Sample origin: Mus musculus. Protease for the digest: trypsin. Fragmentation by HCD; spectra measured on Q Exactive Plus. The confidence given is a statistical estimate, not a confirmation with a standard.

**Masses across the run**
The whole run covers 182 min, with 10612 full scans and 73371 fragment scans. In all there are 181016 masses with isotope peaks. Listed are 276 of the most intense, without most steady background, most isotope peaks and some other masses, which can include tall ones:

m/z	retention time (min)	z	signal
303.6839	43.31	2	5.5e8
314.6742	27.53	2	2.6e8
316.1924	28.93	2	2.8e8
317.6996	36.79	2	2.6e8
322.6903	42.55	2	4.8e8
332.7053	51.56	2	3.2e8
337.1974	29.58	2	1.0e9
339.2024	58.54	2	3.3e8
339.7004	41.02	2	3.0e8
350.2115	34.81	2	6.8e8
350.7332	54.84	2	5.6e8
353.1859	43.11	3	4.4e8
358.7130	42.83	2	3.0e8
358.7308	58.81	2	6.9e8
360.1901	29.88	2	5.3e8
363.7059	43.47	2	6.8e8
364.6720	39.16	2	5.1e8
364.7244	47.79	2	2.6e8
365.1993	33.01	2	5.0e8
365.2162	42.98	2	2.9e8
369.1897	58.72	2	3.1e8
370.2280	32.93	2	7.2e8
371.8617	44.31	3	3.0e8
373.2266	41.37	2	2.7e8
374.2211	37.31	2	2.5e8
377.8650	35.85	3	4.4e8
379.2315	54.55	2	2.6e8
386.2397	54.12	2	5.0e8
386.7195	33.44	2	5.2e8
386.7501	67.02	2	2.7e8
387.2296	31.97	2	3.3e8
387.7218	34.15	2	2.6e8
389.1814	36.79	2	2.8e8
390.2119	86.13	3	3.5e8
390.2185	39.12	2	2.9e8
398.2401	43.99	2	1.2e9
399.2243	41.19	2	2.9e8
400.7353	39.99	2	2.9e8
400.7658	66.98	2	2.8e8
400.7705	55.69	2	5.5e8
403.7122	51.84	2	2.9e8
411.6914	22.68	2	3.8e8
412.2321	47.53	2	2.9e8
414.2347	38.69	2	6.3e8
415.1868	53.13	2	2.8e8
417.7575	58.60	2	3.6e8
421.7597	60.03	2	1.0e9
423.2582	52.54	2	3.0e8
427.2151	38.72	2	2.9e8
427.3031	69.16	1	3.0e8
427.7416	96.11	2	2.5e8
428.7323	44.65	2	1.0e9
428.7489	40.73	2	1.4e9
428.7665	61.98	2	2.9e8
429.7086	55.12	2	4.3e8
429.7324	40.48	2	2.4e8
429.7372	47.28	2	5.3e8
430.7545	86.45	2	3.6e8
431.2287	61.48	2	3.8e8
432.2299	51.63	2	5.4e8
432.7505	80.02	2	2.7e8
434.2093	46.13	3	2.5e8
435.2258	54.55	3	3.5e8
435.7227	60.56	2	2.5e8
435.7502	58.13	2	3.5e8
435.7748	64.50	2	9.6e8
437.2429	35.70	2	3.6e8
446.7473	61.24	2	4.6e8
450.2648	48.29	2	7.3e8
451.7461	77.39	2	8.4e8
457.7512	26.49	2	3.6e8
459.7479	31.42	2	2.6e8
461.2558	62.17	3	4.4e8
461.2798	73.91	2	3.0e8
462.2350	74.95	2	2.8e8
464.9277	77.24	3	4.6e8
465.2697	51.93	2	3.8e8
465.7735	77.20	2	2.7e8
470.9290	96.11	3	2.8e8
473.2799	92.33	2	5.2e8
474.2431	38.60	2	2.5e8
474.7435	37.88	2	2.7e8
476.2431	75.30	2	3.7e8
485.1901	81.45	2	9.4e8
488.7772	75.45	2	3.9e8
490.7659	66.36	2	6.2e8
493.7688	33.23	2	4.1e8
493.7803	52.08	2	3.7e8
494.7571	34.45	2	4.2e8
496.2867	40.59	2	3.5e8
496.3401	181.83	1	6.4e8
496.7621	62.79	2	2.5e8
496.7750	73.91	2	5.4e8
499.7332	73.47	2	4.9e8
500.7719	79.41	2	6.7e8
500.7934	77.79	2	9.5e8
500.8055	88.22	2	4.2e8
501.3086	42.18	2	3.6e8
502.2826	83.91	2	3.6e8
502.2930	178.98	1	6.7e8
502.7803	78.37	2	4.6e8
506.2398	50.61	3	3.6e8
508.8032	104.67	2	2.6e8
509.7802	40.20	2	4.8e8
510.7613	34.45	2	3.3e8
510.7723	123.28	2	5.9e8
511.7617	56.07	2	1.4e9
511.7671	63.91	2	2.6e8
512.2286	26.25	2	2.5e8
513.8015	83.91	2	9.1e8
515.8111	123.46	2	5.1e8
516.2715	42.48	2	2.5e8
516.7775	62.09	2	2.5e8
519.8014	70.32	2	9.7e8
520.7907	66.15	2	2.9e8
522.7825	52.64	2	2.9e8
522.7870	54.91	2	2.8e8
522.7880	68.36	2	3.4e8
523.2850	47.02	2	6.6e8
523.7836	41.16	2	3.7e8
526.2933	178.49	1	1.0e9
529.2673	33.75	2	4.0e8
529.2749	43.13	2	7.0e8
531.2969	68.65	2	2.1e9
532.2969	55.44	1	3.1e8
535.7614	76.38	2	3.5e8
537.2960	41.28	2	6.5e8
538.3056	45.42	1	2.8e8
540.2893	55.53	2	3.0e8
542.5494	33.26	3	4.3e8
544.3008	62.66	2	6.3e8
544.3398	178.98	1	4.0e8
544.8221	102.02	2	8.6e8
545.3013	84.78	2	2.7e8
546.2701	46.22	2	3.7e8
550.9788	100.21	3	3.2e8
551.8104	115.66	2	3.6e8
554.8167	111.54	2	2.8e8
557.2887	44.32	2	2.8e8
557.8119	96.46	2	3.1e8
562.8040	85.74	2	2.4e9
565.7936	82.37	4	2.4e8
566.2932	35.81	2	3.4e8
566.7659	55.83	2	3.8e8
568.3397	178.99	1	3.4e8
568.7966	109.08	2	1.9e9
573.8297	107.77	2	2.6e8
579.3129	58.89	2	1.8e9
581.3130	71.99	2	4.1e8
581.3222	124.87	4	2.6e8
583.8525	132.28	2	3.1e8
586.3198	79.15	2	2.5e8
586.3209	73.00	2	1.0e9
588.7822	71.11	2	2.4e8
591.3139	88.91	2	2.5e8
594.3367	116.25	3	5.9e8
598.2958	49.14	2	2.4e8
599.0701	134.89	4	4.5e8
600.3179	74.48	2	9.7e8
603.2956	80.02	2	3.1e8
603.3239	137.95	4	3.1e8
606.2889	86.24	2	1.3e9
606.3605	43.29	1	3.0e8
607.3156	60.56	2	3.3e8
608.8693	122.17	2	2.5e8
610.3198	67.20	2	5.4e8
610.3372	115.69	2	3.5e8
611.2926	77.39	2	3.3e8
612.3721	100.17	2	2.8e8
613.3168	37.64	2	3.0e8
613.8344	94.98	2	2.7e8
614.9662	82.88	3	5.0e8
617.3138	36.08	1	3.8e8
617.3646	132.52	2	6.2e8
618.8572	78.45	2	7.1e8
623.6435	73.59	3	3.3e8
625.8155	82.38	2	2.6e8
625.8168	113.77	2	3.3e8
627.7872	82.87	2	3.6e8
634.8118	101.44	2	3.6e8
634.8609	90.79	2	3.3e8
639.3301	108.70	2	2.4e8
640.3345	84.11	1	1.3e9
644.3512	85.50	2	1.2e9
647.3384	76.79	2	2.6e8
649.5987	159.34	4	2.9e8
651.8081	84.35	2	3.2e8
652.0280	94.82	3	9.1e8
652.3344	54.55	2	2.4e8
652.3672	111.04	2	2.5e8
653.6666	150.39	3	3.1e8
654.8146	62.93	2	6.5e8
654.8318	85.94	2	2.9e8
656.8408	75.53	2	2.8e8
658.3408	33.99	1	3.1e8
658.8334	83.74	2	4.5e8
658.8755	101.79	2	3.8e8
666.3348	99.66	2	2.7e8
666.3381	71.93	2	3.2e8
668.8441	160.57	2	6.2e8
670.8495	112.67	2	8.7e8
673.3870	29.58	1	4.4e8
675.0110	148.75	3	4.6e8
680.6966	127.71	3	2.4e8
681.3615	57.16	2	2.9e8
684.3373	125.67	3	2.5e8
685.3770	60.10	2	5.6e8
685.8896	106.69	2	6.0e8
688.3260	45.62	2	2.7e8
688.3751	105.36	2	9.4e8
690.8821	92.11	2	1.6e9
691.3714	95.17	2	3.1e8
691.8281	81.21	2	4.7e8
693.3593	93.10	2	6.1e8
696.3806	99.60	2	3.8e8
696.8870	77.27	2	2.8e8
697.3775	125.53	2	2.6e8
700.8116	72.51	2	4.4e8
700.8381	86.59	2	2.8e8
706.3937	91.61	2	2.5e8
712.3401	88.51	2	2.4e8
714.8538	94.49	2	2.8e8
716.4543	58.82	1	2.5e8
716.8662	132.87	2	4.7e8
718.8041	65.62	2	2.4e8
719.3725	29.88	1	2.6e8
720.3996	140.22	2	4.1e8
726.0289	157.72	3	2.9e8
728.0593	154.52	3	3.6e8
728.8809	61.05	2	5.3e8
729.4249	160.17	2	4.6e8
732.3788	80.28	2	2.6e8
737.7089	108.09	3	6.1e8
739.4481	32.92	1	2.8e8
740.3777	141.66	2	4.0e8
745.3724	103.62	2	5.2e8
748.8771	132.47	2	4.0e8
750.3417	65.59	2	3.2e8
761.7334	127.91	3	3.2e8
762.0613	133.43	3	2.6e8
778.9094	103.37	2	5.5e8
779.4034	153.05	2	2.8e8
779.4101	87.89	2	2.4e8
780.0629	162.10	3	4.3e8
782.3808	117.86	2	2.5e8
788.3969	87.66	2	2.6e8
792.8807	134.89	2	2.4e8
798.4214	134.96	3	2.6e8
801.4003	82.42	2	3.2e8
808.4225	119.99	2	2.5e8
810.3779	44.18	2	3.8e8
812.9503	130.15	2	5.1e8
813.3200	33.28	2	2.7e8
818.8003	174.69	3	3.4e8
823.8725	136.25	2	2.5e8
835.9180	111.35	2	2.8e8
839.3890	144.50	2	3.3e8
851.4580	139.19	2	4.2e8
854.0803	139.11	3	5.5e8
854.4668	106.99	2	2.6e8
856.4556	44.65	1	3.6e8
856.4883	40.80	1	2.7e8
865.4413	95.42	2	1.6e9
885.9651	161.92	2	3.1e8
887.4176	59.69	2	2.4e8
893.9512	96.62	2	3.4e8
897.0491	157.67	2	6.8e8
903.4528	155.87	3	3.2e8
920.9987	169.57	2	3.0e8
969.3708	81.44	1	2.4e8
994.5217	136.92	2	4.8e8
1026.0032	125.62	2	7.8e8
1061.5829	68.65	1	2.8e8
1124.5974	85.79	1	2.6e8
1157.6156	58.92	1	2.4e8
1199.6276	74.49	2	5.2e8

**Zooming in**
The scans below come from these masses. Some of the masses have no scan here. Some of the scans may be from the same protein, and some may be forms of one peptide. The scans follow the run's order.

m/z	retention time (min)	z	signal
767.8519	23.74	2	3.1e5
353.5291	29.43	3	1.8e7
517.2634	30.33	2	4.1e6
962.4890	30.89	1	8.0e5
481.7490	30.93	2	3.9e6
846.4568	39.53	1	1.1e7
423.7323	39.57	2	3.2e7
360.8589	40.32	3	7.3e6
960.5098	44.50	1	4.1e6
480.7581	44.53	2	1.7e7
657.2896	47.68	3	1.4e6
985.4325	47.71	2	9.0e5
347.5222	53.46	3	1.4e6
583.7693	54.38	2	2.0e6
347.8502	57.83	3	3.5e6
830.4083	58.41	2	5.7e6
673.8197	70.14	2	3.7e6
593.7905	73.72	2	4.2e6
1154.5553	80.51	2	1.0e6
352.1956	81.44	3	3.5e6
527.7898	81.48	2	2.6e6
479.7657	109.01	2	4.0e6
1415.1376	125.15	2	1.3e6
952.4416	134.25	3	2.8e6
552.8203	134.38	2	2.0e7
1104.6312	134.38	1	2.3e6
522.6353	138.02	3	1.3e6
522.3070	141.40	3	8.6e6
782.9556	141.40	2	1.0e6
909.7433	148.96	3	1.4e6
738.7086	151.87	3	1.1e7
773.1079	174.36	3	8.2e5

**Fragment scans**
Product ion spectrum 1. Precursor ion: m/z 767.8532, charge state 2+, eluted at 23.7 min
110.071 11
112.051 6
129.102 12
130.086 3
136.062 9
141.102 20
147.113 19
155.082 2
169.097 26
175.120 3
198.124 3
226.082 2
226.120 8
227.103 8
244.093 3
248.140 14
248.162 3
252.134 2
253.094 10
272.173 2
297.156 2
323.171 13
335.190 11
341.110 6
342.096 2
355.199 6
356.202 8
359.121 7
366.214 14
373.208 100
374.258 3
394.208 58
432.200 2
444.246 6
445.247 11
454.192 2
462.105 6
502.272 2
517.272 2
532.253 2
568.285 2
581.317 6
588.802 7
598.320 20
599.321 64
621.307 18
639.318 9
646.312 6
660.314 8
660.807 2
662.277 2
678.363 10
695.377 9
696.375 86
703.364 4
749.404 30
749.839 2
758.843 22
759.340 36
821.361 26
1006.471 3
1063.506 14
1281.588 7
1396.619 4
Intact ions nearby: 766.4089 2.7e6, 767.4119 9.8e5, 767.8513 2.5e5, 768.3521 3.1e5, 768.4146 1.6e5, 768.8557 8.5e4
Assigned peaks: y1+ +K (147.113) | y2+ +T (248.162) | y3+ +S (335.190) | y8+ (821.361) | y9+ +K(+57.02) (1006.471) | y10+ +G (1063.506) | y10++ (532.253) | y11++ +L (588.802) | y12++ +D (646.312) | b2+ +QD (244.093) | b3+ +D (359.121) | y1-H2O+ (129.102) | y1-NH3+ (130.086) | b2-H2O+ (226.082) | b3-H2O+ (341.110) | b3-NH3+ (342.096) | b4-H2O+ (454.192) | precursor-H2O++ (758.843) | precursor-NH3++ (759.340)
Ranking:
* QDDLGK(+57.02)GGNEESTK: 65%
Source protein: Superoxide dismutase [Cu-Zn] (Sod1, P08228), if the peptide is right

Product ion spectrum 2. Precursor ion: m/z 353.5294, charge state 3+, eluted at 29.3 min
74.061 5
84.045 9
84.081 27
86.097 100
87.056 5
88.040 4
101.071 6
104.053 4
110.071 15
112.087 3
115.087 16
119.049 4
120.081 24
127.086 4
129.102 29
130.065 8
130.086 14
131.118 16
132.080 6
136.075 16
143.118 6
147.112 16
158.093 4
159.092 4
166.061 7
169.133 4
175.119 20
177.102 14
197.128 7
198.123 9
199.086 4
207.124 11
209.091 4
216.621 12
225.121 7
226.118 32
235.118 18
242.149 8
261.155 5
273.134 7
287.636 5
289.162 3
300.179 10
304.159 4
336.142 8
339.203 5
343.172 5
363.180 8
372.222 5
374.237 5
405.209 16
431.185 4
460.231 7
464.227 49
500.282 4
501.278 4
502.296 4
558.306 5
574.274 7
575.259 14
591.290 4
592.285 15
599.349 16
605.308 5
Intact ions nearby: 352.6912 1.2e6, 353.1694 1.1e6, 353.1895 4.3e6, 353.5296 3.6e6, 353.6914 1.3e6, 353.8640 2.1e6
Assigned peaks: y1+ +K (147.112) | y1++ (74.061) | y2+ +N (261.155) | y3+ +L (374.237) | y4+ +Q (502.296) | y5+ +P (599.349) | y5++ (300.179) | b2+ +PQ (226.118) | b4+ +PH (460.231) | b6++ +PQ (343.172) | y1-H2O+ (129.102) | y1-NH3+ (130.086) | b2-NH3+ (209.091) | a2+ (198.123) | internal PQL (339.203) | imm Q-NH3 (84.045) | imm K-NH3 (84.081) | imm L/I (86.097) | imm N (87.056) | imm Q (101.071) | imm H (110.071)
Ranking:
* PQPHPQLNK: 85%

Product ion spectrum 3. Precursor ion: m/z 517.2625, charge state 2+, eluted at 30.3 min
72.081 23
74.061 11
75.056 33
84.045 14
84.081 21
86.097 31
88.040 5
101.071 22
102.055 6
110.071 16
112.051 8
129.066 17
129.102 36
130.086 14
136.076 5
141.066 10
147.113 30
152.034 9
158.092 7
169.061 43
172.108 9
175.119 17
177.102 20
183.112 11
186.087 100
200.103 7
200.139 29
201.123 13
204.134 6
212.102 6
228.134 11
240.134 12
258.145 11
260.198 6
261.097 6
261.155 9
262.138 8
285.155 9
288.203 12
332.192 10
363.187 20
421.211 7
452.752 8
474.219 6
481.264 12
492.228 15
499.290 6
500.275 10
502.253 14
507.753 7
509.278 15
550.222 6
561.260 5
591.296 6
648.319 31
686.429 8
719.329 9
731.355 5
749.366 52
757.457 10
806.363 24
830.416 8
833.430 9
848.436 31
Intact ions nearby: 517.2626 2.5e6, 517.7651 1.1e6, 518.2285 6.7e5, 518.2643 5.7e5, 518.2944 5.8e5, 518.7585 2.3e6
Assigned peaks: y1+ +K (147.113) | y2+ +D (262.138) | y3+ +T (363.187) | y4+ +E (492.228) | y5+ +V (591.296) | y6+ +G (648.319) | y7+ +T (749.366) | y8+ +V (848.436) | b2+ +GQ (186.087) | b3+ +V (285.155) | y1-H2O+ (129.102) | y1-NH3+ (130.086) | y4-H2O+ (474.219) | y7-H2O+ (731.355) | y8-H2O+ (830.416) | b2-NH3+ (169.061) | a2+ (158.092) | internal VT-H2O (183.112) | internal QV-CO (200.139) | internal VT (201.123) | internal QV (228.134) | internal VTG-H2O (240.134) | internal VTG (258.145) | imm V (72.081) | imm T (74.061) | imm E-H2O (84.045) | imm K-NH3 (84.081) | imm D (88.040) | imm Q (101.071) | imm E (102.055)
Ranking:
* GQVTGVETDK: 99%
Source protein: Pyruvate dehydrogenase phosphatase regulatory subunit, mitochondrial (Pdpr, Q7TSQ8)

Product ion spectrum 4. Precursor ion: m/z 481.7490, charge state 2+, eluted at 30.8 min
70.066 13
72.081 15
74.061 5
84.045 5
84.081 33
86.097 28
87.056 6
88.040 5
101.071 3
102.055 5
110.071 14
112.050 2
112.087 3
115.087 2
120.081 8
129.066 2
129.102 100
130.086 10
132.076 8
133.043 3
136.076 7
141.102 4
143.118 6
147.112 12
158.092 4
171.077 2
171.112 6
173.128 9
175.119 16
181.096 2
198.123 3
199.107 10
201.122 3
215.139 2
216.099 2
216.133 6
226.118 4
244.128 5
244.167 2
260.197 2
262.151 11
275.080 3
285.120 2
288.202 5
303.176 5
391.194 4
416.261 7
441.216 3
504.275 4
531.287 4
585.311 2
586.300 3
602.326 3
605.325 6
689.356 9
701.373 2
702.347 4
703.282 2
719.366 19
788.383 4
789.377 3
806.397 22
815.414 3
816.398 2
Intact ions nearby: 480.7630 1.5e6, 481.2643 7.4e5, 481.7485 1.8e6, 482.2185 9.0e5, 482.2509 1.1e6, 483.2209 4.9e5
Assigned peaks: y1+ +R (175.119) | y2+ +S (262.151) | y3+ +E (391.194) | y4+ +L (504.275) | y5+ +T (605.325) | y6+ +N (719.366) | y7+ +S (806.397) | b2+ +(+57.02)-VS (244.128) | b7+ (788.383) | y1-NH3+ (158.092) | y6-NH3+ (702.347) | y7-NH3+ (789.377) | b2-H2O+ (226.118) | b4-H2O+ (441.216) | a1+ (129.102) | a2+ (216.133) | internal TL (215.139) | internal NT (216.099) | imm V (72.081) | imm T (74.061) | imm E-H2O (84.045) | imm L/I (86.097) | imm N (87.056) | imm E (102.055) | imm R-NH3 (112.087)
Ranking:
* (+57.02)-VSNTLESR: 85%
Source protein: V-type proton ATPase subunit E 1 (Atp6v1e1, P50518) (or a close relative)

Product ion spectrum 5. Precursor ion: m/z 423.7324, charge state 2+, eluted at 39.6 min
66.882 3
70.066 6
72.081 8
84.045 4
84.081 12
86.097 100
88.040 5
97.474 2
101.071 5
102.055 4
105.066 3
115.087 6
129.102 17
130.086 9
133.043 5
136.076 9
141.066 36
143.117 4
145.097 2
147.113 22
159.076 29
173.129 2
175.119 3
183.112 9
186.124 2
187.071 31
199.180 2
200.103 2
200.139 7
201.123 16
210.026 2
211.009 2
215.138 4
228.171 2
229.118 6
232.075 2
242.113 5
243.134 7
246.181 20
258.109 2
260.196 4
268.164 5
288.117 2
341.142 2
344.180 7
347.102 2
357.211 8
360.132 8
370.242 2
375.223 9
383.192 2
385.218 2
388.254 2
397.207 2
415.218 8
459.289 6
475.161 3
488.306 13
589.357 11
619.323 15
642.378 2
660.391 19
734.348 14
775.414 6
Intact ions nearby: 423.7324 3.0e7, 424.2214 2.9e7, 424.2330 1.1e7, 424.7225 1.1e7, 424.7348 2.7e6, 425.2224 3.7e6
Assigned peaks: y1+ +K (147.113) | y2+ +V (246.181) | y3+ +E (375.223) | y4+ +I (488.306) | y5+ +T (589.357) | y6+ +A (660.391) | y7+ +N(+0.98) (775.414) | b2+ +AN(+0.98) (187.071) | b3+ +A (258.109) | y1-H2O+ (129.102) | y1-NH3+ (130.086) | y2-H2O+ (228.171) | y3-H2O+ (357.211) | y6-H2O+ (642.378) | b4-H2O+ (341.142) | a2+ (159.076) | precursor-NH3++ (415.218) | internal EV-CO (201.123) | internal TI (215.138) | internal EV (229.118) | internal IE (243.134) | internal N(+0.98)AT (288.117) | internal TIE (344.180) | imm V (72.081) | imm E-H2O (84.045) | imm K-NH3 (84.081) | imm L/I (86.097) | imm E (102.055)
Ranking:
* AN(+0.98)ATIEVK: 99%
Source protein: Neuroplastin (Nptn, P97300)

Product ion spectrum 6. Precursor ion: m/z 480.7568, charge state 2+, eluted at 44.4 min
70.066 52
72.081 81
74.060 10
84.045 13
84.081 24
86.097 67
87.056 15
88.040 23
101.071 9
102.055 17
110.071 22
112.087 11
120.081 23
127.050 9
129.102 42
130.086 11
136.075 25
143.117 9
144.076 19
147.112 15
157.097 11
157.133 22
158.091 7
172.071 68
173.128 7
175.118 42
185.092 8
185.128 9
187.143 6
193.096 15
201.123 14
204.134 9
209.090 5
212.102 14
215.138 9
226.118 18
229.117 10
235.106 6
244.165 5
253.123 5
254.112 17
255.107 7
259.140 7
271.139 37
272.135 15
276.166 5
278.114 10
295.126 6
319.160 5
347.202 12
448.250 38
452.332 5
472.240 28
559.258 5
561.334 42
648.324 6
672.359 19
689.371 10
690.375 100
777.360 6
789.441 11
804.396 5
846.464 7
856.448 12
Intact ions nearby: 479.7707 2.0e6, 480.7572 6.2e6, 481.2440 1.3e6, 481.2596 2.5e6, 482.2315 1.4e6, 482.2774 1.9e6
Assigned peaks: y1+ +R (175.118) | y2+ +T (276.166) | y3+ +A (347.202) | y4+ +T (448.250) | y5+ +L (561.334) | y6+ +E (690.375) | y7+ +V (789.441) | y8+ +G (846.464) | b2+ +NG (172.071) | b3+ +V (271.139) | y1-NH3+ (158.091) | y2-NH3+ (259.140) | y6-H2O+ (672.359) | b3-NH3+ (254.112) | a1+ (87.056) | a2+ (144.076) | precursor-NH3++ (472.240) | internal GV-CO (129.102) | internal GV (157.097) | internal LT-CO (187.143) | internal VE-CO (201.123) | internal LT (215.138) | internal VE (229.117) | imm V (72.081) | imm T (74.060) | imm E-H2O (84.045) | imm L/I (86.097) | imm E (102.055) | imm R-NH3 (112.087)
Ranking:
* NGVELTATR: 90%
Source protein: Neuroplastin (Nptn, P97300)

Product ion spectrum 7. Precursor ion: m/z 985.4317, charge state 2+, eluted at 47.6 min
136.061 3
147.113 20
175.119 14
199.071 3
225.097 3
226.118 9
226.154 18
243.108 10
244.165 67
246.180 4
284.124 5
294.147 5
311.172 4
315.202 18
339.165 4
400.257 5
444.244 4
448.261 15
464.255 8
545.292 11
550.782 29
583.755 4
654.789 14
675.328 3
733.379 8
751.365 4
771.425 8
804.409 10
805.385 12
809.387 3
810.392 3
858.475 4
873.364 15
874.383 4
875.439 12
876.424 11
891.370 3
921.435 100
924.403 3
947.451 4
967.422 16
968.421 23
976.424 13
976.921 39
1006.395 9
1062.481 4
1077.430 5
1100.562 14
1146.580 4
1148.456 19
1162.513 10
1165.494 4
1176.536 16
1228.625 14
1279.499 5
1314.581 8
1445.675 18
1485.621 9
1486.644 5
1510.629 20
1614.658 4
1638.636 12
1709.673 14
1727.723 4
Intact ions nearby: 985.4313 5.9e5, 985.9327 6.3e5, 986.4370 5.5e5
Assigned peaks: y1+ +K (147.113) | y2+ +P (244.165) | y3+ +A (315.202) | y4+ +E (444.244) | y5+ +T (545.292) | y7+ +ME (805.385) | y8+ +A (876.424) | y9+ +A (947.451) | y10+ +D (1062.481) | y11+ +N (1176.536) | y14+ +GDH (1485.621) | y15+ +E (1614.658) | b2+ +QN (243.108) | b11+ (1165.494) | y2-H2O+ (226.154) | b2-H2O+ (225.097) | b3-NH3+ (339.165) | b8-NH3+ (891.370) | b9-NH3+ (1006.395) | b10-NH3+ (1077.430) | b11-NH3+ (1148.456) | b12-NH3+ (1279.499) | b15-NH3+ (1638.636) | b16-NH3+ (1709.673) | precursor-H2O++ (976.424) | precursor-NH3++ (976.921)
Ranking:
* QNLEGDHNDAAMETEAPK: 99%
Source protein: Heat shock 70 kDa protein 4L (Hspa4l, P48722)

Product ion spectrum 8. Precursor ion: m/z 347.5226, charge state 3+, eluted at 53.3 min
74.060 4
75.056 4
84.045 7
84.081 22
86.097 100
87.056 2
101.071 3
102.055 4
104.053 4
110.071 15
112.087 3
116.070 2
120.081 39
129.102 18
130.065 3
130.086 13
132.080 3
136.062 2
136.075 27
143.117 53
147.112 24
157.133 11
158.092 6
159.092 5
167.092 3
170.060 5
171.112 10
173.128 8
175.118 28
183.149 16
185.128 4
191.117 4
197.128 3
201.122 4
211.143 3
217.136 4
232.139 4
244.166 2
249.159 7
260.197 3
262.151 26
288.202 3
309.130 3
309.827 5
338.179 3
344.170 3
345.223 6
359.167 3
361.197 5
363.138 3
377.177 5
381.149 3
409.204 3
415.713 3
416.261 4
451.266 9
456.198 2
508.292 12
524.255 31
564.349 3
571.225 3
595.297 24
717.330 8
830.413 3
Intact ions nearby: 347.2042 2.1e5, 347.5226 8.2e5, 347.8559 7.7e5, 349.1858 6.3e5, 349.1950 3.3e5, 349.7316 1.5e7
Assigned peaks: y1+ +K (147.112) | y1++ (74.060) | y3+ +FD (409.204) | y6+ +GNH (717.330) | y6++ (359.167) | y7+ +I (830.413) | y7++ (415.713) | y8+++ +P (309.827) | b2+ +LP (211.143) | y1-H2O+ (129.102) | y1-NH3+ (130.086) | a2+ (183.149) | internal GNH (309.130) | internal GNHF (456.198) | imm K-NH3 (84.081) | imm L/I (86.097) | imm N (87.056) | imm H (110.071) | imm F (120.081)
Ranking:
* LPIGNHFDK: 98%
Source protein: NADH dehydrogenase [ubiquinone] 1 alpha subcomplex assembly factor 4 (Ndufaf4, Q9D1H6)

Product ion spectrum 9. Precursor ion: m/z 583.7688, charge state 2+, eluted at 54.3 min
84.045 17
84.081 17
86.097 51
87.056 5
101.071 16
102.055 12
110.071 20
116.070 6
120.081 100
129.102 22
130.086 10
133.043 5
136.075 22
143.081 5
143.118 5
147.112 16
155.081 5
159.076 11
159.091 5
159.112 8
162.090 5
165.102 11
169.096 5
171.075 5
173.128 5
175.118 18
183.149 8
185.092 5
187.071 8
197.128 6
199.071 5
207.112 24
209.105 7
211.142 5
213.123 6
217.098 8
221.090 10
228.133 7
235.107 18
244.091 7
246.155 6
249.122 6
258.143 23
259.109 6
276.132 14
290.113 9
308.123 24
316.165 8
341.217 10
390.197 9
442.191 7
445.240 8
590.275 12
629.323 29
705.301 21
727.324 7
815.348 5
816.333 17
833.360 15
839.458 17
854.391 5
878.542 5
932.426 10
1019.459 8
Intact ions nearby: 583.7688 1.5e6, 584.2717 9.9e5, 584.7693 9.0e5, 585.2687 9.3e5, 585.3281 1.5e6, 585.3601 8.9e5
Assigned peaks: y1+ +K (147.112) | y3+ +NE (390.197) | y5+ +AE (590.275) | y6+ +D (705.301) | y7+ +Q (833.360) | y8+ +V (932.426) | y9+ +S (1019.459) | b2+ +FS (235.107) | y1-H2O+ (129.102) | y1-NH3+ (130.086) | y2-H2O+ (258.143) | y7-H2O+ (815.348) | y7-NH3+ (816.333) | b2-H2O+ (217.098) | b3-H2O+ (316.165) | a2+ (207.112) | imm E-H2O (84.045) | imm K-NH3 (84.081) | imm N (87.056) | imm Q (101.071) | imm E (102.055) | imm F (120.081)
Ranking:
* FSVQDAENEK: 99%
Source protein: Zinc transporter ZIP10 (Slc39a10, Q6P5F6)

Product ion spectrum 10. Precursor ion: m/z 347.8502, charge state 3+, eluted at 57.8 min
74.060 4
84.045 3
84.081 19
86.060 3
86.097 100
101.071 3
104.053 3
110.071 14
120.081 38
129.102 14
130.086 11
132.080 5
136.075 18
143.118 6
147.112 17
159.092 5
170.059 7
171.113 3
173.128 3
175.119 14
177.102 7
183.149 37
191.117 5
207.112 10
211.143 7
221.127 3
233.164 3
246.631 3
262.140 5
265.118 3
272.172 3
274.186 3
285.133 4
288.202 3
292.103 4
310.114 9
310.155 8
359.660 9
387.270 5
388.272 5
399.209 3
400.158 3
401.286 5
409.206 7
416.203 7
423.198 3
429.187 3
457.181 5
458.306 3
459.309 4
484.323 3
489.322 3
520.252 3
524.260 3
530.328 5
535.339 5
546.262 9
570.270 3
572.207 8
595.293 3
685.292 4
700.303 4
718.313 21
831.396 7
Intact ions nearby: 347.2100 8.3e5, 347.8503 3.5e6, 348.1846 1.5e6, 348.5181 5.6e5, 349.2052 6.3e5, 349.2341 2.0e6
Compared with scan 8, the neutral mass is about 0.98 Da heavier. Shared peaks include that scan's b2+, y1+, y1++ and y3+. Moved by the same mass, divided by the ion's charge: that scan's y6+ to 718.313, y6++ to 359.660, y7+ to 831.396, y7++ to 416.203, y8+++ to 310.155.
Assigned peaks: y1+ +K (147.112) | y1++ (74.060) | y2+ +D (262.140) | y3+ +F (409.206) | y4+ +H (546.262) | y6+ +GN(+0.98) (718.313) | y6++ (359.660) | y7+ +I (831.396) | y7++ (416.203) | y8+++ +P (310.155) | b2+ +LP (211.143) | y1-H2O+ (129.102) | y1-NH3+ (130.086) | y6-H2O+ (700.303) | a2+ (183.149) | internal IG-CO (143.118) | internal IG (171.113) | internal HF (285.133) | internal GN(+0.98)H (310.114) | internal N(+0.98)HF (400.158) | internal IGN(+0.98)H (423.198) | internal GN(+0.98)HF (457.181) | internal PIGN(+0.98)H (520.252) | imm K-NH3 (84.081) | imm L/I (86.097) | imm H (110.071) | imm F (120.081)
Ranking:
* LPIGN(+0.98)HFDK: 98%
Source protein: NADH dehydrogenase [ubiquinone] 1 alpha subcomplex assembly factor 4 (Ndufaf4, Q9D1H6)

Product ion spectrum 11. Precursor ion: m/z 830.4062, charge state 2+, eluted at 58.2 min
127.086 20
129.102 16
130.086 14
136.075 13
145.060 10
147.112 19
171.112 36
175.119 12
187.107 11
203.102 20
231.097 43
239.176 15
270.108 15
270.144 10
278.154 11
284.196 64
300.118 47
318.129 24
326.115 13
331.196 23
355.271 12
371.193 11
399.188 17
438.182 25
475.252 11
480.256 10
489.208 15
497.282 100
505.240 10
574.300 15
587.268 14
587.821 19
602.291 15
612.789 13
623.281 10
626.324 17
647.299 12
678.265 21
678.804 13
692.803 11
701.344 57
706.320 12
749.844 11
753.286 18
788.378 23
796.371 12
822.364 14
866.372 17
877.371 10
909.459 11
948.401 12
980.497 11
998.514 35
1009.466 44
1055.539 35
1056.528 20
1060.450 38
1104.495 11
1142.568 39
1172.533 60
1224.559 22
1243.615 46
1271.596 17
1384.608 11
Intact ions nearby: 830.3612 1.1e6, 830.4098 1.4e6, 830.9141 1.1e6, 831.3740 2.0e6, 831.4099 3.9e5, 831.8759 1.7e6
Assigned peaks: y1+ +K (147.112) | y3+ +PS (331.196) | y5+ +GS (475.252) | y7+ +PE (701.344) | y8+ +S (788.378) | y10+ +PL (998.514) | y11+ +G (1055.539) | y12+ +S (1142.568) | y13+ +T (1243.615) | b2+ +TE (231.097) | b3+ +S (318.129) | b11+ (1056.528) | y1-H2O+ (129.102) | y1-NH3+ (130.086) | y10-H2O+ (980.497) | b3-H2O+ (300.118) | b4-H2O+ (399.188) | b6-H2O+ (587.268) | b13-H2O+ (1224.559) | a2+ (203.102)
Ranking:
* TESVTSGPLSPEGSPSK: 99%
Source protein: Beta-adducin (Add2, Q9QYB8)

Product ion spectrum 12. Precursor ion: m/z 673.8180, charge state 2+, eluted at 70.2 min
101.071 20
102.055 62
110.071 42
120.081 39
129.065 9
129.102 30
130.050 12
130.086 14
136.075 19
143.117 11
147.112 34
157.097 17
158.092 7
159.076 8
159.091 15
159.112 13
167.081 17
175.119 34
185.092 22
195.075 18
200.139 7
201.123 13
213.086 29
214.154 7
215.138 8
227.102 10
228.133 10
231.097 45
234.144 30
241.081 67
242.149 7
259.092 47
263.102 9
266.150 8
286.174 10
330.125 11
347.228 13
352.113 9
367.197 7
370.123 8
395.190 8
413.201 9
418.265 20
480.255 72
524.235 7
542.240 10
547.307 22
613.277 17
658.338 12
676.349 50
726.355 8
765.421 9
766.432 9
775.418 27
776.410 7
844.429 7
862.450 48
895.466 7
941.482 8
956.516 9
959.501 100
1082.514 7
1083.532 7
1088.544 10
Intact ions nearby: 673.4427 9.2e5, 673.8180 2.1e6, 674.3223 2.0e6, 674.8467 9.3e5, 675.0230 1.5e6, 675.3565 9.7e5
Assigned peaks: y1+ +K (147.112) | y2+ +S (234.144) | y3+ +L (347.228) | y4+ +A (418.265) | y5+ +E (547.307) | y6+ +E (676.349) | y7+ +V (775.418) | y8+ +S (862.450) | y9+ +P (959.501) | y9++ (480.255) | y10+ +E (1088.544) | b2+ +EE (259.092) | y1-H2O+ (129.102) | y1-NH3+ (130.086) | y6-H2O+ (658.338) | b2-H2O+ (241.081) | b3-H2O+ (370.123) | a1+ (102.055) | a2+ (231.097) | internal PS-CO (157.097) | internal PS-H2O (167.081) | internal PS (185.092) | internal LS (201.123) | internal EP (227.102) | internal EPSV (413.201) | internal PSVEE (542.240)
Ranking:
* EEEPSVEEALSK: 99%
Source protein: Beta-adducin (Add2, Q9QYB8)

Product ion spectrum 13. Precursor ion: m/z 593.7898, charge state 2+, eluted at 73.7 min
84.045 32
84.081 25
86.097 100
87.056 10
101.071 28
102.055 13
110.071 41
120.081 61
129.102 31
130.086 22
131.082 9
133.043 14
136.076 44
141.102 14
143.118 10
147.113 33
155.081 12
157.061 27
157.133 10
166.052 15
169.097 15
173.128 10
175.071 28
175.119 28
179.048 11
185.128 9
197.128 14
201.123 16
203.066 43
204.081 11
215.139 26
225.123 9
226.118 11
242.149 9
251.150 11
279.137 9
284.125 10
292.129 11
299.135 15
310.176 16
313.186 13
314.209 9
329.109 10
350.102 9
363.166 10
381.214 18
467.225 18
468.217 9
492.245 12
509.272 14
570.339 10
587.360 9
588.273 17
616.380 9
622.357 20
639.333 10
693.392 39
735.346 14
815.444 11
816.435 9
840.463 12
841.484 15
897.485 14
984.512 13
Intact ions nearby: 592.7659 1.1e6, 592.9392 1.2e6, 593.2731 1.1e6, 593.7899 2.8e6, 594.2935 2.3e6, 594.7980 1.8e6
Assigned peaks: y1+ +K (147.113) | y2+ +Y (310.176) | y3+ +A (381.214) | y4+ +Q (509.272) | y5+ +I (622.357) | y6+ +A (693.392) | y7+ +F (840.463) | y8+ +G (897.485) | y9+ +S (984.512) | b2+ +SD (203.066) | y1-H2O+ (129.102) | y1-NH3+ (130.086) | y4-NH3+ (492.245) | b4-H2O+ (329.109) | a2+ (175.071) | internal AI-CO (157.133) | internal AI (185.128) | internal IQ (242.149) | internal SGF (292.129) | internal AIQ (313.186) | internal QAY (363.166) | imm Q-NH3 (84.045) | imm K-NH3 (84.081) | imm L/I (86.097) | imm Q (101.071) | imm F (120.081) | imm Y (136.076)
Ranking:
* SDSGFAIQAYK: 99%
Source protein: Putative monooxygenase p33MONOX (P33monox, Q9DBN4)

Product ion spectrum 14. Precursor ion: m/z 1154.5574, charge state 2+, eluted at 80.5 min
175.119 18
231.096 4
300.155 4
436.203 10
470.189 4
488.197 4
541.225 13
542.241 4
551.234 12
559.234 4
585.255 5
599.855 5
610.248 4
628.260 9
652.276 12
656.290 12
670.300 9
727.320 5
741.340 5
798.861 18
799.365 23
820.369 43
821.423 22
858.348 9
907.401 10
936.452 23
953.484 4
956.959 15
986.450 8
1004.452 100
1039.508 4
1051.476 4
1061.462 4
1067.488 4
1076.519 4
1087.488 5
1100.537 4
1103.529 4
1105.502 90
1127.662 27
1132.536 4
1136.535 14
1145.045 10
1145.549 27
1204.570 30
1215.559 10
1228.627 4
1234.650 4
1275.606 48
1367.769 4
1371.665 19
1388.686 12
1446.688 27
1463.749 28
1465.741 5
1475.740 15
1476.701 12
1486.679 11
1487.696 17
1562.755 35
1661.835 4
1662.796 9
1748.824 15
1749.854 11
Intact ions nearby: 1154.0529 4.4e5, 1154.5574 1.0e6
Assigned peaks: y4+ (436.203) | y5+ +D (551.234) | y6+ +T (652.276) | y8+ +PA (820.369) | y9+ +S (907.401) | y10+ +P (1004.452) | y11+ +T (1105.502) | y12+ +V (1204.570) | y13+ +A (1275.606) | y14+ +L (1388.686) | y15+ +S (1475.740) | y16+ +S (1562.755) | y17+ +V (1661.835) | y18+ +S (1748.824) | b2+ +TE (231.096) | b5+ +EGA (488.197) | b6+ +A (559.234) | b12+ (1103.529) | b16+ (1487.696) | y10-H2O+ (986.450) | y11-H2O+ (1087.488) | y14-NH3+ (1371.665) | b5-H2O+ (470.189) | b6-H2O+ (541.225) | b7-H2O+ (628.260) | b8-H2O+ (727.320) | precursor-H2O++ (1145.045) | precursor-NH3++ (1145.549)
Ranking:
* TEEGAASVSSLAVTPSPATDSSDK with an M+1 precursor: 90%
Source protein: Putative monooxygenase p33MONOX (P33monox, Q9DBN4)

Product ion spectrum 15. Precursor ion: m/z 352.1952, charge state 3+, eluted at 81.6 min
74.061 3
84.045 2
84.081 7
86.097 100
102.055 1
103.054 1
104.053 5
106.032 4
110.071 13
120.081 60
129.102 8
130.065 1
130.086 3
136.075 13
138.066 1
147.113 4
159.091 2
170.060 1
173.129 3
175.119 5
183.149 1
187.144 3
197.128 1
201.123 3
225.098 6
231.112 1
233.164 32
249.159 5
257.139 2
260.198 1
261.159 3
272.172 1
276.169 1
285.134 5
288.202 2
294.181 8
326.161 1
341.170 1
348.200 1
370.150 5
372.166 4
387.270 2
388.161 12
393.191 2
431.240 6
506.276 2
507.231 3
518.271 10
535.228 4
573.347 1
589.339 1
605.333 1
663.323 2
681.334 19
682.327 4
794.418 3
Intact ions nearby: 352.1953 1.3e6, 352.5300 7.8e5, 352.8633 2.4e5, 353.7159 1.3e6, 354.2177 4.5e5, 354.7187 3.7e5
Assigned peaks: y1+ +K (147.113) | y1++ (74.061) | y2+ +F (294.181) | y3+ +H (431.240) | y4+ +S (518.271) | y5+ +Y (681.334) | y5++ (341.170) | y6+ +I (794.418) | b2+ +LF (261.159) | y1-H2O+ (129.102) | y1-NH3+ (130.086) | y2-H2O+ (276.169) | y5-H2O+ (663.323) | a2+ (233.164) | internal SH (225.098) | internal HF-CO (257.139) | internal HF (285.134) | internal YSH-H2O (370.150) | internal SHF (372.166) | internal YSH (388.161) | internal YSHF (535.228) | imm K-NH3 (84.081) | imm L/I (86.097) | imm H (110.071) | imm F (120.081) | imm Y (136.075)
Ranking:
* LFIYSHFK: 99%
Source protein: Acyl-CoA-binding protein (Dbi, P31786)

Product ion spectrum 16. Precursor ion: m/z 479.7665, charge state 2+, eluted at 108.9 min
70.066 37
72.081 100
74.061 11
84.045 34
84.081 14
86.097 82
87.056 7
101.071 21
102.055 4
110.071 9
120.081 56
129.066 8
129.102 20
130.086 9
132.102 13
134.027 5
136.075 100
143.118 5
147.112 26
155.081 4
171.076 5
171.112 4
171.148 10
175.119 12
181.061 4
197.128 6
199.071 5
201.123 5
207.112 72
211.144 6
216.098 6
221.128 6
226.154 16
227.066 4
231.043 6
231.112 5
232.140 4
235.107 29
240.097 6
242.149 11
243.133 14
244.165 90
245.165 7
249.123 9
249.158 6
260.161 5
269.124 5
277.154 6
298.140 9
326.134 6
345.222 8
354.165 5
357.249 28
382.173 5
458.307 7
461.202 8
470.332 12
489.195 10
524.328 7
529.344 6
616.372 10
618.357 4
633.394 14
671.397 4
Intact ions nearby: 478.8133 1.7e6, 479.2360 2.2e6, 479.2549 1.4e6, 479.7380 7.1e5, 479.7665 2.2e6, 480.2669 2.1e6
Assigned peaks: y1+ +K (147.112) | y2+ +P (244.165) | y3+ +L (357.249) | y4+ +L (470.332) | y5+ +Y (633.394) | b2+ +(-17.03)-QD (227.066) | b3+ +V (326.134) | b4+ +Y (489.195) | y1-H2O+ (129.102) | y1-NH3+ (130.086) | y2-H2O+ (226.154) | y5-NH3+ (616.372) | a1+ (84.045) | a2+ (199.071) | a3+ (298.140) | a4+ (461.202) | internal LP (211.144) | internal YL-CO (249.158) | internal YL (277.154) | imm P (70.066) | imm V (72.081) | imm K-NH3 (84.081) | imm L/I (86.097) | imm Q (101.071) | imm Y (136.075)
Ranking:
* (-17.03)-QDVYLLPK: 99%
Source protein: S-adenosylhomocysteine hydrolase-like protein 1 (Ahcyl1, Q80SW1) (or a close relative)

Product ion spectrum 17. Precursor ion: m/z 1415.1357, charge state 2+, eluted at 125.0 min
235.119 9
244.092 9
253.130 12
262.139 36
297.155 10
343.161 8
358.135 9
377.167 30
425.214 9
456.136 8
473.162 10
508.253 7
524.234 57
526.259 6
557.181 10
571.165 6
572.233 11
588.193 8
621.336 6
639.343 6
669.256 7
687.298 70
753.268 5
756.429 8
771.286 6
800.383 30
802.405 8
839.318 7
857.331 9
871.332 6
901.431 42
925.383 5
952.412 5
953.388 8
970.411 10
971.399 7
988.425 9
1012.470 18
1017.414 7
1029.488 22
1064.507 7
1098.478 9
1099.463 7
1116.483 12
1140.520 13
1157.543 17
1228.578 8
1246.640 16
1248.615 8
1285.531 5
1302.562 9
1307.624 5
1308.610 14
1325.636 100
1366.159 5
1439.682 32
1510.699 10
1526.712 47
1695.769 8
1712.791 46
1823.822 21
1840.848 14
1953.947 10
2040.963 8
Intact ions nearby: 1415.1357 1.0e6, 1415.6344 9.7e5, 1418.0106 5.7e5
Assigned peaks: y2+ +DK (262.139) | y3+ +D (377.167) | y4+ +F (524.234) | y5+ +Y (687.298) | y6+ +L (800.383) | y7+ +T (901.431) | y8+ +Q (1029.488) | y9+ +Q (1157.543) | y10+ +A (1228.578) | y11+ +P (1325.636) | y12+ +N (1439.682) | y13+ +S (1526.712) | y14+ +W (1712.791) | y15+ +Q (1840.848) | y16+ +L (1953.947) | y17+ +S (2040.963) | b3+ +VDQ (343.161) | b5+ +ND (572.233) | b9+ (988.425) | b10+ +Q (1116.483) | b11+ +W (1302.562) | y8-NH3+ (1012.470) | y9-NH3+ (1140.520) | y11-H2O+ (1307.624) | y11-NH3+ (1308.610) | y14-NH3+ (1695.769) | y15-NH3+ (1823.822) | b7-NH3+ (771.286) | b8-H2O+ (857.331) | b9-H2O+ (970.411) | b9-NH3+ (971.399) | b10-H2O+ (1098.478) | b10-NH3+ (1099.463) | b11-NH3+ (1285.531) | internal DQ (244.092) | internal PAQ (297.155) | internal DQN (358.135) | internal PAQQ (425.214) | internal DQND (473.162) | internal PAQQT (526.259) | internal PAQQTL (639.343)
Ranking:
* VDQNDN(+0.98)TSLQWSNPAQQTLYFDDK with an M+1 precursor: 80%
* VDQN(+0.98)DNTSLQWSNPAQQTLYFDDK with an M+1 precursor: 10%
Source protein: Cell adhesion molecule 2 (Cadm2, Q8BLQ9)

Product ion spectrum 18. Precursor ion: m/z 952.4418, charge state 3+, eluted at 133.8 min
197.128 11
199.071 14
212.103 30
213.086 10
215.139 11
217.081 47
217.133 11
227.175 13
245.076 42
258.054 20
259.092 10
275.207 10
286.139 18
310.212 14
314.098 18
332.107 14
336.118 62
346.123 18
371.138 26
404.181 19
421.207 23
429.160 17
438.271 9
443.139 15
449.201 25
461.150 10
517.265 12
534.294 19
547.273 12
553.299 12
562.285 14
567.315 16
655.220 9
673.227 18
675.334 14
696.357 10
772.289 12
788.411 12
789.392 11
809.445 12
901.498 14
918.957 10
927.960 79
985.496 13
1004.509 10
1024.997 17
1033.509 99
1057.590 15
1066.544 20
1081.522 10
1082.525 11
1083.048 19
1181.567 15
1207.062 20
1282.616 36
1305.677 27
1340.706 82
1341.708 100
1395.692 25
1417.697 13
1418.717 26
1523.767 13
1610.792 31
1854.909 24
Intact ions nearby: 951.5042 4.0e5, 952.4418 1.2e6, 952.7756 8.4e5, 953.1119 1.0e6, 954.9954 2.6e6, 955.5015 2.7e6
Assigned peaks: y2+ +KK (275.207) | y3+ +Y (438.271) | y4+ +E (567.315) | y5+ +E (696.357) | y6+ +L (809.445) | y8+ +QE (1066.544) | y9+ +D (1181.567) | y10+ +T (1282.616) | y11+ +L (1395.692) | y12+ +Q (1523.767) | y13+ +S (1610.792) | y15+ +PF (1854.909) | y15++ (927.960) | y17++ +PN (1033.509) | y18++ +V (1083.048) | b2+ +DE (245.076) | b3+ +S (332.107) | b4+ +E (461.150) | y15-H2O++ (918.957) | y17-NH3++ (1024.997) | b3-H2O+ (314.098) | b4-H2O+ (443.139) | b6-H2O+ (673.227) | b7-H2O+ (772.289) | a2+ (217.081) | internal VP (197.128) | internal PN (212.103) | internal LT (215.139) | internal EE (259.092) | internal ESE (346.123) | internal EYK (421.207)
Ranking:
* DESEETVPNPFSQLTDQELEEYKK: 99%
Source protein: Beta-adducin (Add2, Q9QYB8)

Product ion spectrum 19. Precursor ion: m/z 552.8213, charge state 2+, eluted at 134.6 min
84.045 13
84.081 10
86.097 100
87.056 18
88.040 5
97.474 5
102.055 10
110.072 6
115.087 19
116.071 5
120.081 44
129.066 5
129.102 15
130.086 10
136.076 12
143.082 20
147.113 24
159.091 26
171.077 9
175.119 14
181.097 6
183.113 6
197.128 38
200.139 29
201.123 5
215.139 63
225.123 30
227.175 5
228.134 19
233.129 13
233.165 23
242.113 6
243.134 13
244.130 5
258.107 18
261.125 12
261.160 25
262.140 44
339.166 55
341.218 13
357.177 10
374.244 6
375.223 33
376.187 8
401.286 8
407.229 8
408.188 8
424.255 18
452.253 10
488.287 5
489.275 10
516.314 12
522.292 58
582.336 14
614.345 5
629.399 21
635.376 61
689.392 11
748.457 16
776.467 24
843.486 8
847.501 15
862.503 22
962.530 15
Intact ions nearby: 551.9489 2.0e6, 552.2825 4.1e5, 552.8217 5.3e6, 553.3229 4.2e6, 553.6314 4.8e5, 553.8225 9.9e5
Assigned peaks: y1+ +K (147.113) | y2+ +N(+0.98) (262.140) | y3+ +L (375.223) | y4+ +F (522.292) | y5+ +L (635.376) | y6+ +I (748.457) | y7+ +N (862.503) | b2+ +EL (243.134) | b3+ +N (357.177) | y1-H2O+ (129.102) | y1-NH3+ (130.086) | y2-H2O+ (244.130) | b2-H2O+ (225.123) | b3-H2O+ (339.166) | b4-H2O+ (452.253) | a1+ (102.055) | a2+ (215.139) | internal LN-CO (200.139) | internal IL (227.175) | internal LN (228.134) | internal LF-CO (233.165) | internal LF (261.160) | internal LNI (341.218) | internal ILF (374.244) | internal FLN(+0.98) (376.187) | internal NILF (488.287) | imm E-H2O (84.045) | imm K-NH3 (84.081) | imm L/I (86.097) | imm N (87.056) | imm F (120.081)
Ranking:
* ELNILFLN(+0.98)K: 99%
Source protein: Cell adhesion molecule 2 (Cadm2, Q8BLQ9)

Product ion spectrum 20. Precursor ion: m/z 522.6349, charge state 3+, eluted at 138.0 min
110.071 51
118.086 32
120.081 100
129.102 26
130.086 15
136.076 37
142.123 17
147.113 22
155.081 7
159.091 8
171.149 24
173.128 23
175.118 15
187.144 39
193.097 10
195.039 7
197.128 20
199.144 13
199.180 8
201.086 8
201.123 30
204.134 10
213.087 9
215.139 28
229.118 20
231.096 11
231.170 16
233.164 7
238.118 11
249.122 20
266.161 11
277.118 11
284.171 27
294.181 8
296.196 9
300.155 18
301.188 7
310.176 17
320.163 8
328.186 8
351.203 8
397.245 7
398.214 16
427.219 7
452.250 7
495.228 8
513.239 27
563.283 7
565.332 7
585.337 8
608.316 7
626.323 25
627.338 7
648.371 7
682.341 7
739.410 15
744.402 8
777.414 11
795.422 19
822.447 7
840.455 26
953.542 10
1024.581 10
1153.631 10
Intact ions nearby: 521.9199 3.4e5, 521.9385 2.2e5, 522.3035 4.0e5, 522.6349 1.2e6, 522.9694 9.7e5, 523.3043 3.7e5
Assigned peaks: y1+ +K (147.113) | y2+ +H (284.171) | y3+ +N (398.214) | y4+ +N(+0.98) (513.239) | y5+ +L (626.323) | y6+ +L (739.410) | y7+ +T (840.455) | y8+ +L (953.542) | y9+ +A (1024.581) | y10+ +E (1153.631) | b2+ +IT (215.139) | y1-H2O+ (129.102) | y1-NH3+ (130.086) | y2-H2O+ (266.161) | y4-H2O+ (495.228) | y7-H2O+ (822.447) | b2-H2O+ (197.128) | b3-H2O+ (296.196) | a2+ (187.144) | internal VEA (300.155) | internal VVE-H2O (310.176) | internal VVE (328.186) | imm H (110.071)
Ranking:
* ITVVEALTLLN(+0.98)NHK: 95%
Source protein: NADH dehydrogenase [ubiquinone] 1 alpha subcomplex assembly factor 4 (Ndufaf4, Q9D1H6)

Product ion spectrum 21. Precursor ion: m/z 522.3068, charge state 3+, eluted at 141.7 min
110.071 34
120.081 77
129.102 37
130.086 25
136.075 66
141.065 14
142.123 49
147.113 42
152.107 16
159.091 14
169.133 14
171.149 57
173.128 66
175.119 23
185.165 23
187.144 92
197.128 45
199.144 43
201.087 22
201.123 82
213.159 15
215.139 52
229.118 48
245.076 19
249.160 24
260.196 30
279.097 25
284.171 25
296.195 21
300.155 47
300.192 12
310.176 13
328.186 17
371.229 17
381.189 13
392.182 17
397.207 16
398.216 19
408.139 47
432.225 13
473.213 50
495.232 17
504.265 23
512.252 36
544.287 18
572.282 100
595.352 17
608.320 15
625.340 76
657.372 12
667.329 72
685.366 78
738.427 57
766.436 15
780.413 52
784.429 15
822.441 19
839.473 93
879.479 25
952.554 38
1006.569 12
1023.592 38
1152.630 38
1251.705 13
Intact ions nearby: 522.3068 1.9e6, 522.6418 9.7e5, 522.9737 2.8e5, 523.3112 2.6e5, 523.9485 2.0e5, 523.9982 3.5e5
Compared with scan 20, the neutral mass is about 0.98 Da lighter. Recurring here: that scan's b2+, y1+, y2+ and y3+. Moved by the same mass: scan 20's y4+ to 512.252, y5+ to 625.340, y6+ to 738.427, y7+ to 839.473, y8+ to 952.554.
Assigned peaks: y1+ +K (147.113) | y2+ +H (284.171) | y3+ +N (398.216) | y4+ +N (512.252) | y5+ +L (625.340) | y6+ +L (738.427) | y7+ +T (839.473) | y8+ +L (952.554) | y9+ +A (1023.592) | y10+ +E (1152.630) | y11+ +V (1251.705) | b2+ +IT (215.139) | y1-H2O+ (129.102) | y1-NH3+ (130.086) | y3-NH3+ (381.189) | y4-NH3+ (495.232) | y5-NH3+ (608.320) | y7-NH3+ (822.441) | y9-NH3+ (1006.569) | b2-H2O+ (197.128) | b3-H2O+ (296.195) | a2+ (187.144) | internal VEA (300.155) | internal TVV (300.192) | internal VVE-H2O (310.176) | internal VVE (328.186) | imm H (110.071)
Ranking:
* ITVVEALTLLNNHK: 99%
Source protein: NADH dehydrogenase [ubiquinone] 1 alpha subcomplex assembly factor 4 (Ndufaf4, Q9D1H6)

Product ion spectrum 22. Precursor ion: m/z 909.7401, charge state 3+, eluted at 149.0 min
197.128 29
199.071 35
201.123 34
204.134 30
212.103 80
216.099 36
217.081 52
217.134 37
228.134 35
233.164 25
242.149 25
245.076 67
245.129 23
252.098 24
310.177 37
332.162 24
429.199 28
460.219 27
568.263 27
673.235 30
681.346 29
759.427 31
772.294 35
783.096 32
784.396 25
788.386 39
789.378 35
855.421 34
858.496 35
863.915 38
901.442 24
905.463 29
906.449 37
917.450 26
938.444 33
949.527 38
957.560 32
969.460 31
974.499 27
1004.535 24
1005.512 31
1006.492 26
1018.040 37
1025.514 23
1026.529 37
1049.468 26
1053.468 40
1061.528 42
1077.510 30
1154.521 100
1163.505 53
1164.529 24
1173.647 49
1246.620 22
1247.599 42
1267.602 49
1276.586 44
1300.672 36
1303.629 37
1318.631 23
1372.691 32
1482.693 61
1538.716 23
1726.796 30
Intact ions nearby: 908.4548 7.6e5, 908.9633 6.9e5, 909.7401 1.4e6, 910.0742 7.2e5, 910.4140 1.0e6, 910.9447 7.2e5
Against scan 18, this peptide measures about 128.11 Da lighter. Shared peaks include scan 18's b2+. Shifted by that mass: that scan's y5+ to 568.263 (y4+ here), y6+ to 681.346 (y5+ here), y8+ to 938.444 (y7+ here), y9+ to 1053.468 (y8+ here), y10+ to 1154.521 (y9+ here).
Assigned peaks: y2+ +YK (310.177) | y4+ +EE (568.263) | y5+ +L (681.346) | y7+ +QE (938.444) | y8+ +D (1053.468) | y9+ +T (1154.521) | y10+ +L (1267.602) | y12+ +SQ (1482.693) | y14+ +PF (1726.796) | y14++ (863.915) | y16++ +PN (969.460) | b2+ +DE (245.076) | b6-H2O+ (673.235) | b7-H2O+ (772.294) | a2+ (217.081) | internal PFS (332.162) | internal PFSQ (460.219)
Ranking:
* DESEETVPNPFSQLTDQELEEYK: 99%
Source protein: Beta-adducin (Add2, Q9QYB8)

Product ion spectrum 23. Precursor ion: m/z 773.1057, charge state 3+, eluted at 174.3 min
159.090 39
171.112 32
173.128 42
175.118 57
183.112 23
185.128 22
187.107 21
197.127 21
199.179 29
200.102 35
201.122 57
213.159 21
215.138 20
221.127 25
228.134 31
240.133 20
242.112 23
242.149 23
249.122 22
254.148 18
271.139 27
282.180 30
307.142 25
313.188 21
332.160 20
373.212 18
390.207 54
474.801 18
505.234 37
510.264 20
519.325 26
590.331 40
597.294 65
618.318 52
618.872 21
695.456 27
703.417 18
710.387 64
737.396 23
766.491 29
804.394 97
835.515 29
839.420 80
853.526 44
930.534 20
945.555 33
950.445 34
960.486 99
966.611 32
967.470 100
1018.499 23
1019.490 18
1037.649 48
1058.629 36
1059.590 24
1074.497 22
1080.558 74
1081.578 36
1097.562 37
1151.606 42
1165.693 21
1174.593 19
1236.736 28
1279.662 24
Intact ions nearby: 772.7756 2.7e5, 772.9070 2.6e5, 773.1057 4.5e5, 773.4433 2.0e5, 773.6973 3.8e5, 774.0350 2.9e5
Assigned peaks: y1+ +R (175.118) | y4+ +TSF (510.264) | y5+ +S (597.294) | y6+ +L (710.387) | y7+ +E (839.420) | y8+ +Q (967.470) | y9+ +L (1080.558) | y10+ +A (1151.606) | y11+ +Q (1279.662) | b6+ (695.456) | b7+ +A (766.491) | b8+ +S (853.526) | b9+ +L (966.611) | b10+ +A (1037.649) | b10++ (519.325) | b11+ +Q (1165.693) | b12+ +A (1236.736) | b12++ (618.872) | y8-NH3+ (950.445) | b8-H2O+ (835.515) | b9-H2O++ (474.801) | b18-H2O++ (945.555) | a2+ (199.179) | internal VA (171.112) | internal SL-CO (173.128) | internal SL-H2O (183.112) | internal LA (185.128) | internal AQ (200.102) | internal SL (201.122) | internal LQ (242.149) | internal AQA (271.139) | internal NVV (313.188)
Ranking:
* LLRNVVASLAQALQELSTSFR with an M+1 precursor: 99%
Source protein: Syntaxin-16 (Stx16, Q8BVI5)

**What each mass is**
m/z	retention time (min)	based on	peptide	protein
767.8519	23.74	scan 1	QDDLGK(+57.02)GGNEESTK (uncertain)	Sod1, if the peptide is right
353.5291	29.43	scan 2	PQPHPQLNK	-
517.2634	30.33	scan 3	GQVTGVETDK	Pdpr
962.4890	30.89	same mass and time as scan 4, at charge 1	(+57.02)-VSNTLESR	Atp6v1e1 (or a close relative)
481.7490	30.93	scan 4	(+57.02)-VSNTLESR	Atp6v1e1 (or a close relative)
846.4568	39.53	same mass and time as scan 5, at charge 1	AN(+0.98)ATIEVK	Nptn
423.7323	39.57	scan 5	AN(+0.98)ATIEVK	Nptn
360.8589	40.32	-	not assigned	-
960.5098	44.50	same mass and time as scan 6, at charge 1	NGVELTATR	Nptn
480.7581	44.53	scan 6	NGVELTATR	Nptn
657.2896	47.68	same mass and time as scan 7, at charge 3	QNLEGDHNDAAMETEAPK	Hspa4l
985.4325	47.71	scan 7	QNLEGDHNDAAMETEAPK	Hspa4l
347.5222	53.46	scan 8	LPIGNHFDK	Ndufaf4
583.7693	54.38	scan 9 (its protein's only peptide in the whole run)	FSVQDAENEK	Slc39a10 (rests on one peptide)
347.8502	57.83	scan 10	LPIGN(+0.98)HFDK	Ndufaf4
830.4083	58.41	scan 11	TESVTSGPLSPEGSPSK	Add2
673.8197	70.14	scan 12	EEEPSVEEALSK	Add2
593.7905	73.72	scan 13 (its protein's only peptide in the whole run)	SDSGFAIQAYK	P33monox (rests on one peptide)
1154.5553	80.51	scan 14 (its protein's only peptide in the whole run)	TEEGAASVSSLAVTPSPATDSSDK with an M+1 precursor	P33monox (rests on one peptide)
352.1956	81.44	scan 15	LFIYSHFK	Dbi
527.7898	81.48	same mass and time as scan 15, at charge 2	LFIYSHFK	Dbi
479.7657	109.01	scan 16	(-17.03)-QDVYLLPK	Ahcyl1 (or a close relative)
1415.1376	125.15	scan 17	VDQNDN(+0.98)TSLQWSNPAQQTLYFDDK with an M+1 precursor (uncertain)	Cadm2
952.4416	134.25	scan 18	DESEETVPNPFSQLTDQELEEYKK	Add2
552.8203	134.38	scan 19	ELNILFLN(+0.98)K	Cadm2
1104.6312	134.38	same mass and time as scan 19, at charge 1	ELNILFLN(+0.98)K	Cadm2
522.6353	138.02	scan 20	ITVVEALTLLN(+0.98)NHK	Ndufaf4
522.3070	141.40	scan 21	ITVVEALTLLNNHK	Ndufaf4
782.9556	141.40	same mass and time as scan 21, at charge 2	ITVVEALTLLNNHK	Ndufaf4
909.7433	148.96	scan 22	DESEETVPNPFSQLTDQELEEYK	Add2
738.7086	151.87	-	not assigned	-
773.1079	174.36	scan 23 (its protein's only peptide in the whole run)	LLRNVVASLAQALQELSTSFR with an M+1 precursor	Stx16 (rests on one peptide)

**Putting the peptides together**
- Scans 5 and 6: 2 peptides of Neuroplastin (Nptn, P97300). These scans cover residues 186-194 and 227-234 of its 397 residues.
- Scans 8, 10, 20 and 21: 2 peptides of NADH dehydrogenase [ubiquinone] 1 alpha subcomplex assembly factor 4 (Ndufaf4, Q9D1H6). These scans cover residues 94-102 and 112-125 of its 173 residues.
- Scans 11, 12, 18 and 22: 4 peptides of Beta-adducin (Add2, Q9QYB8). These scans cover residues 547-570, 652-663 and 683-699 of its 725 residues.
- Scans 13 and 14: 2 peptides of Putative monooxygenase p33MONOX (P33monox, Q9DBN4). These scans cover residues 70-93 and 233-243 of its 303 residues.
- Scans 17 and 19: 2 peptides of Cell adhesion molecule 2 (Cadm2, Q8BLQ9). These scans cover residues 46-69 and 280-288 of its 435 residues.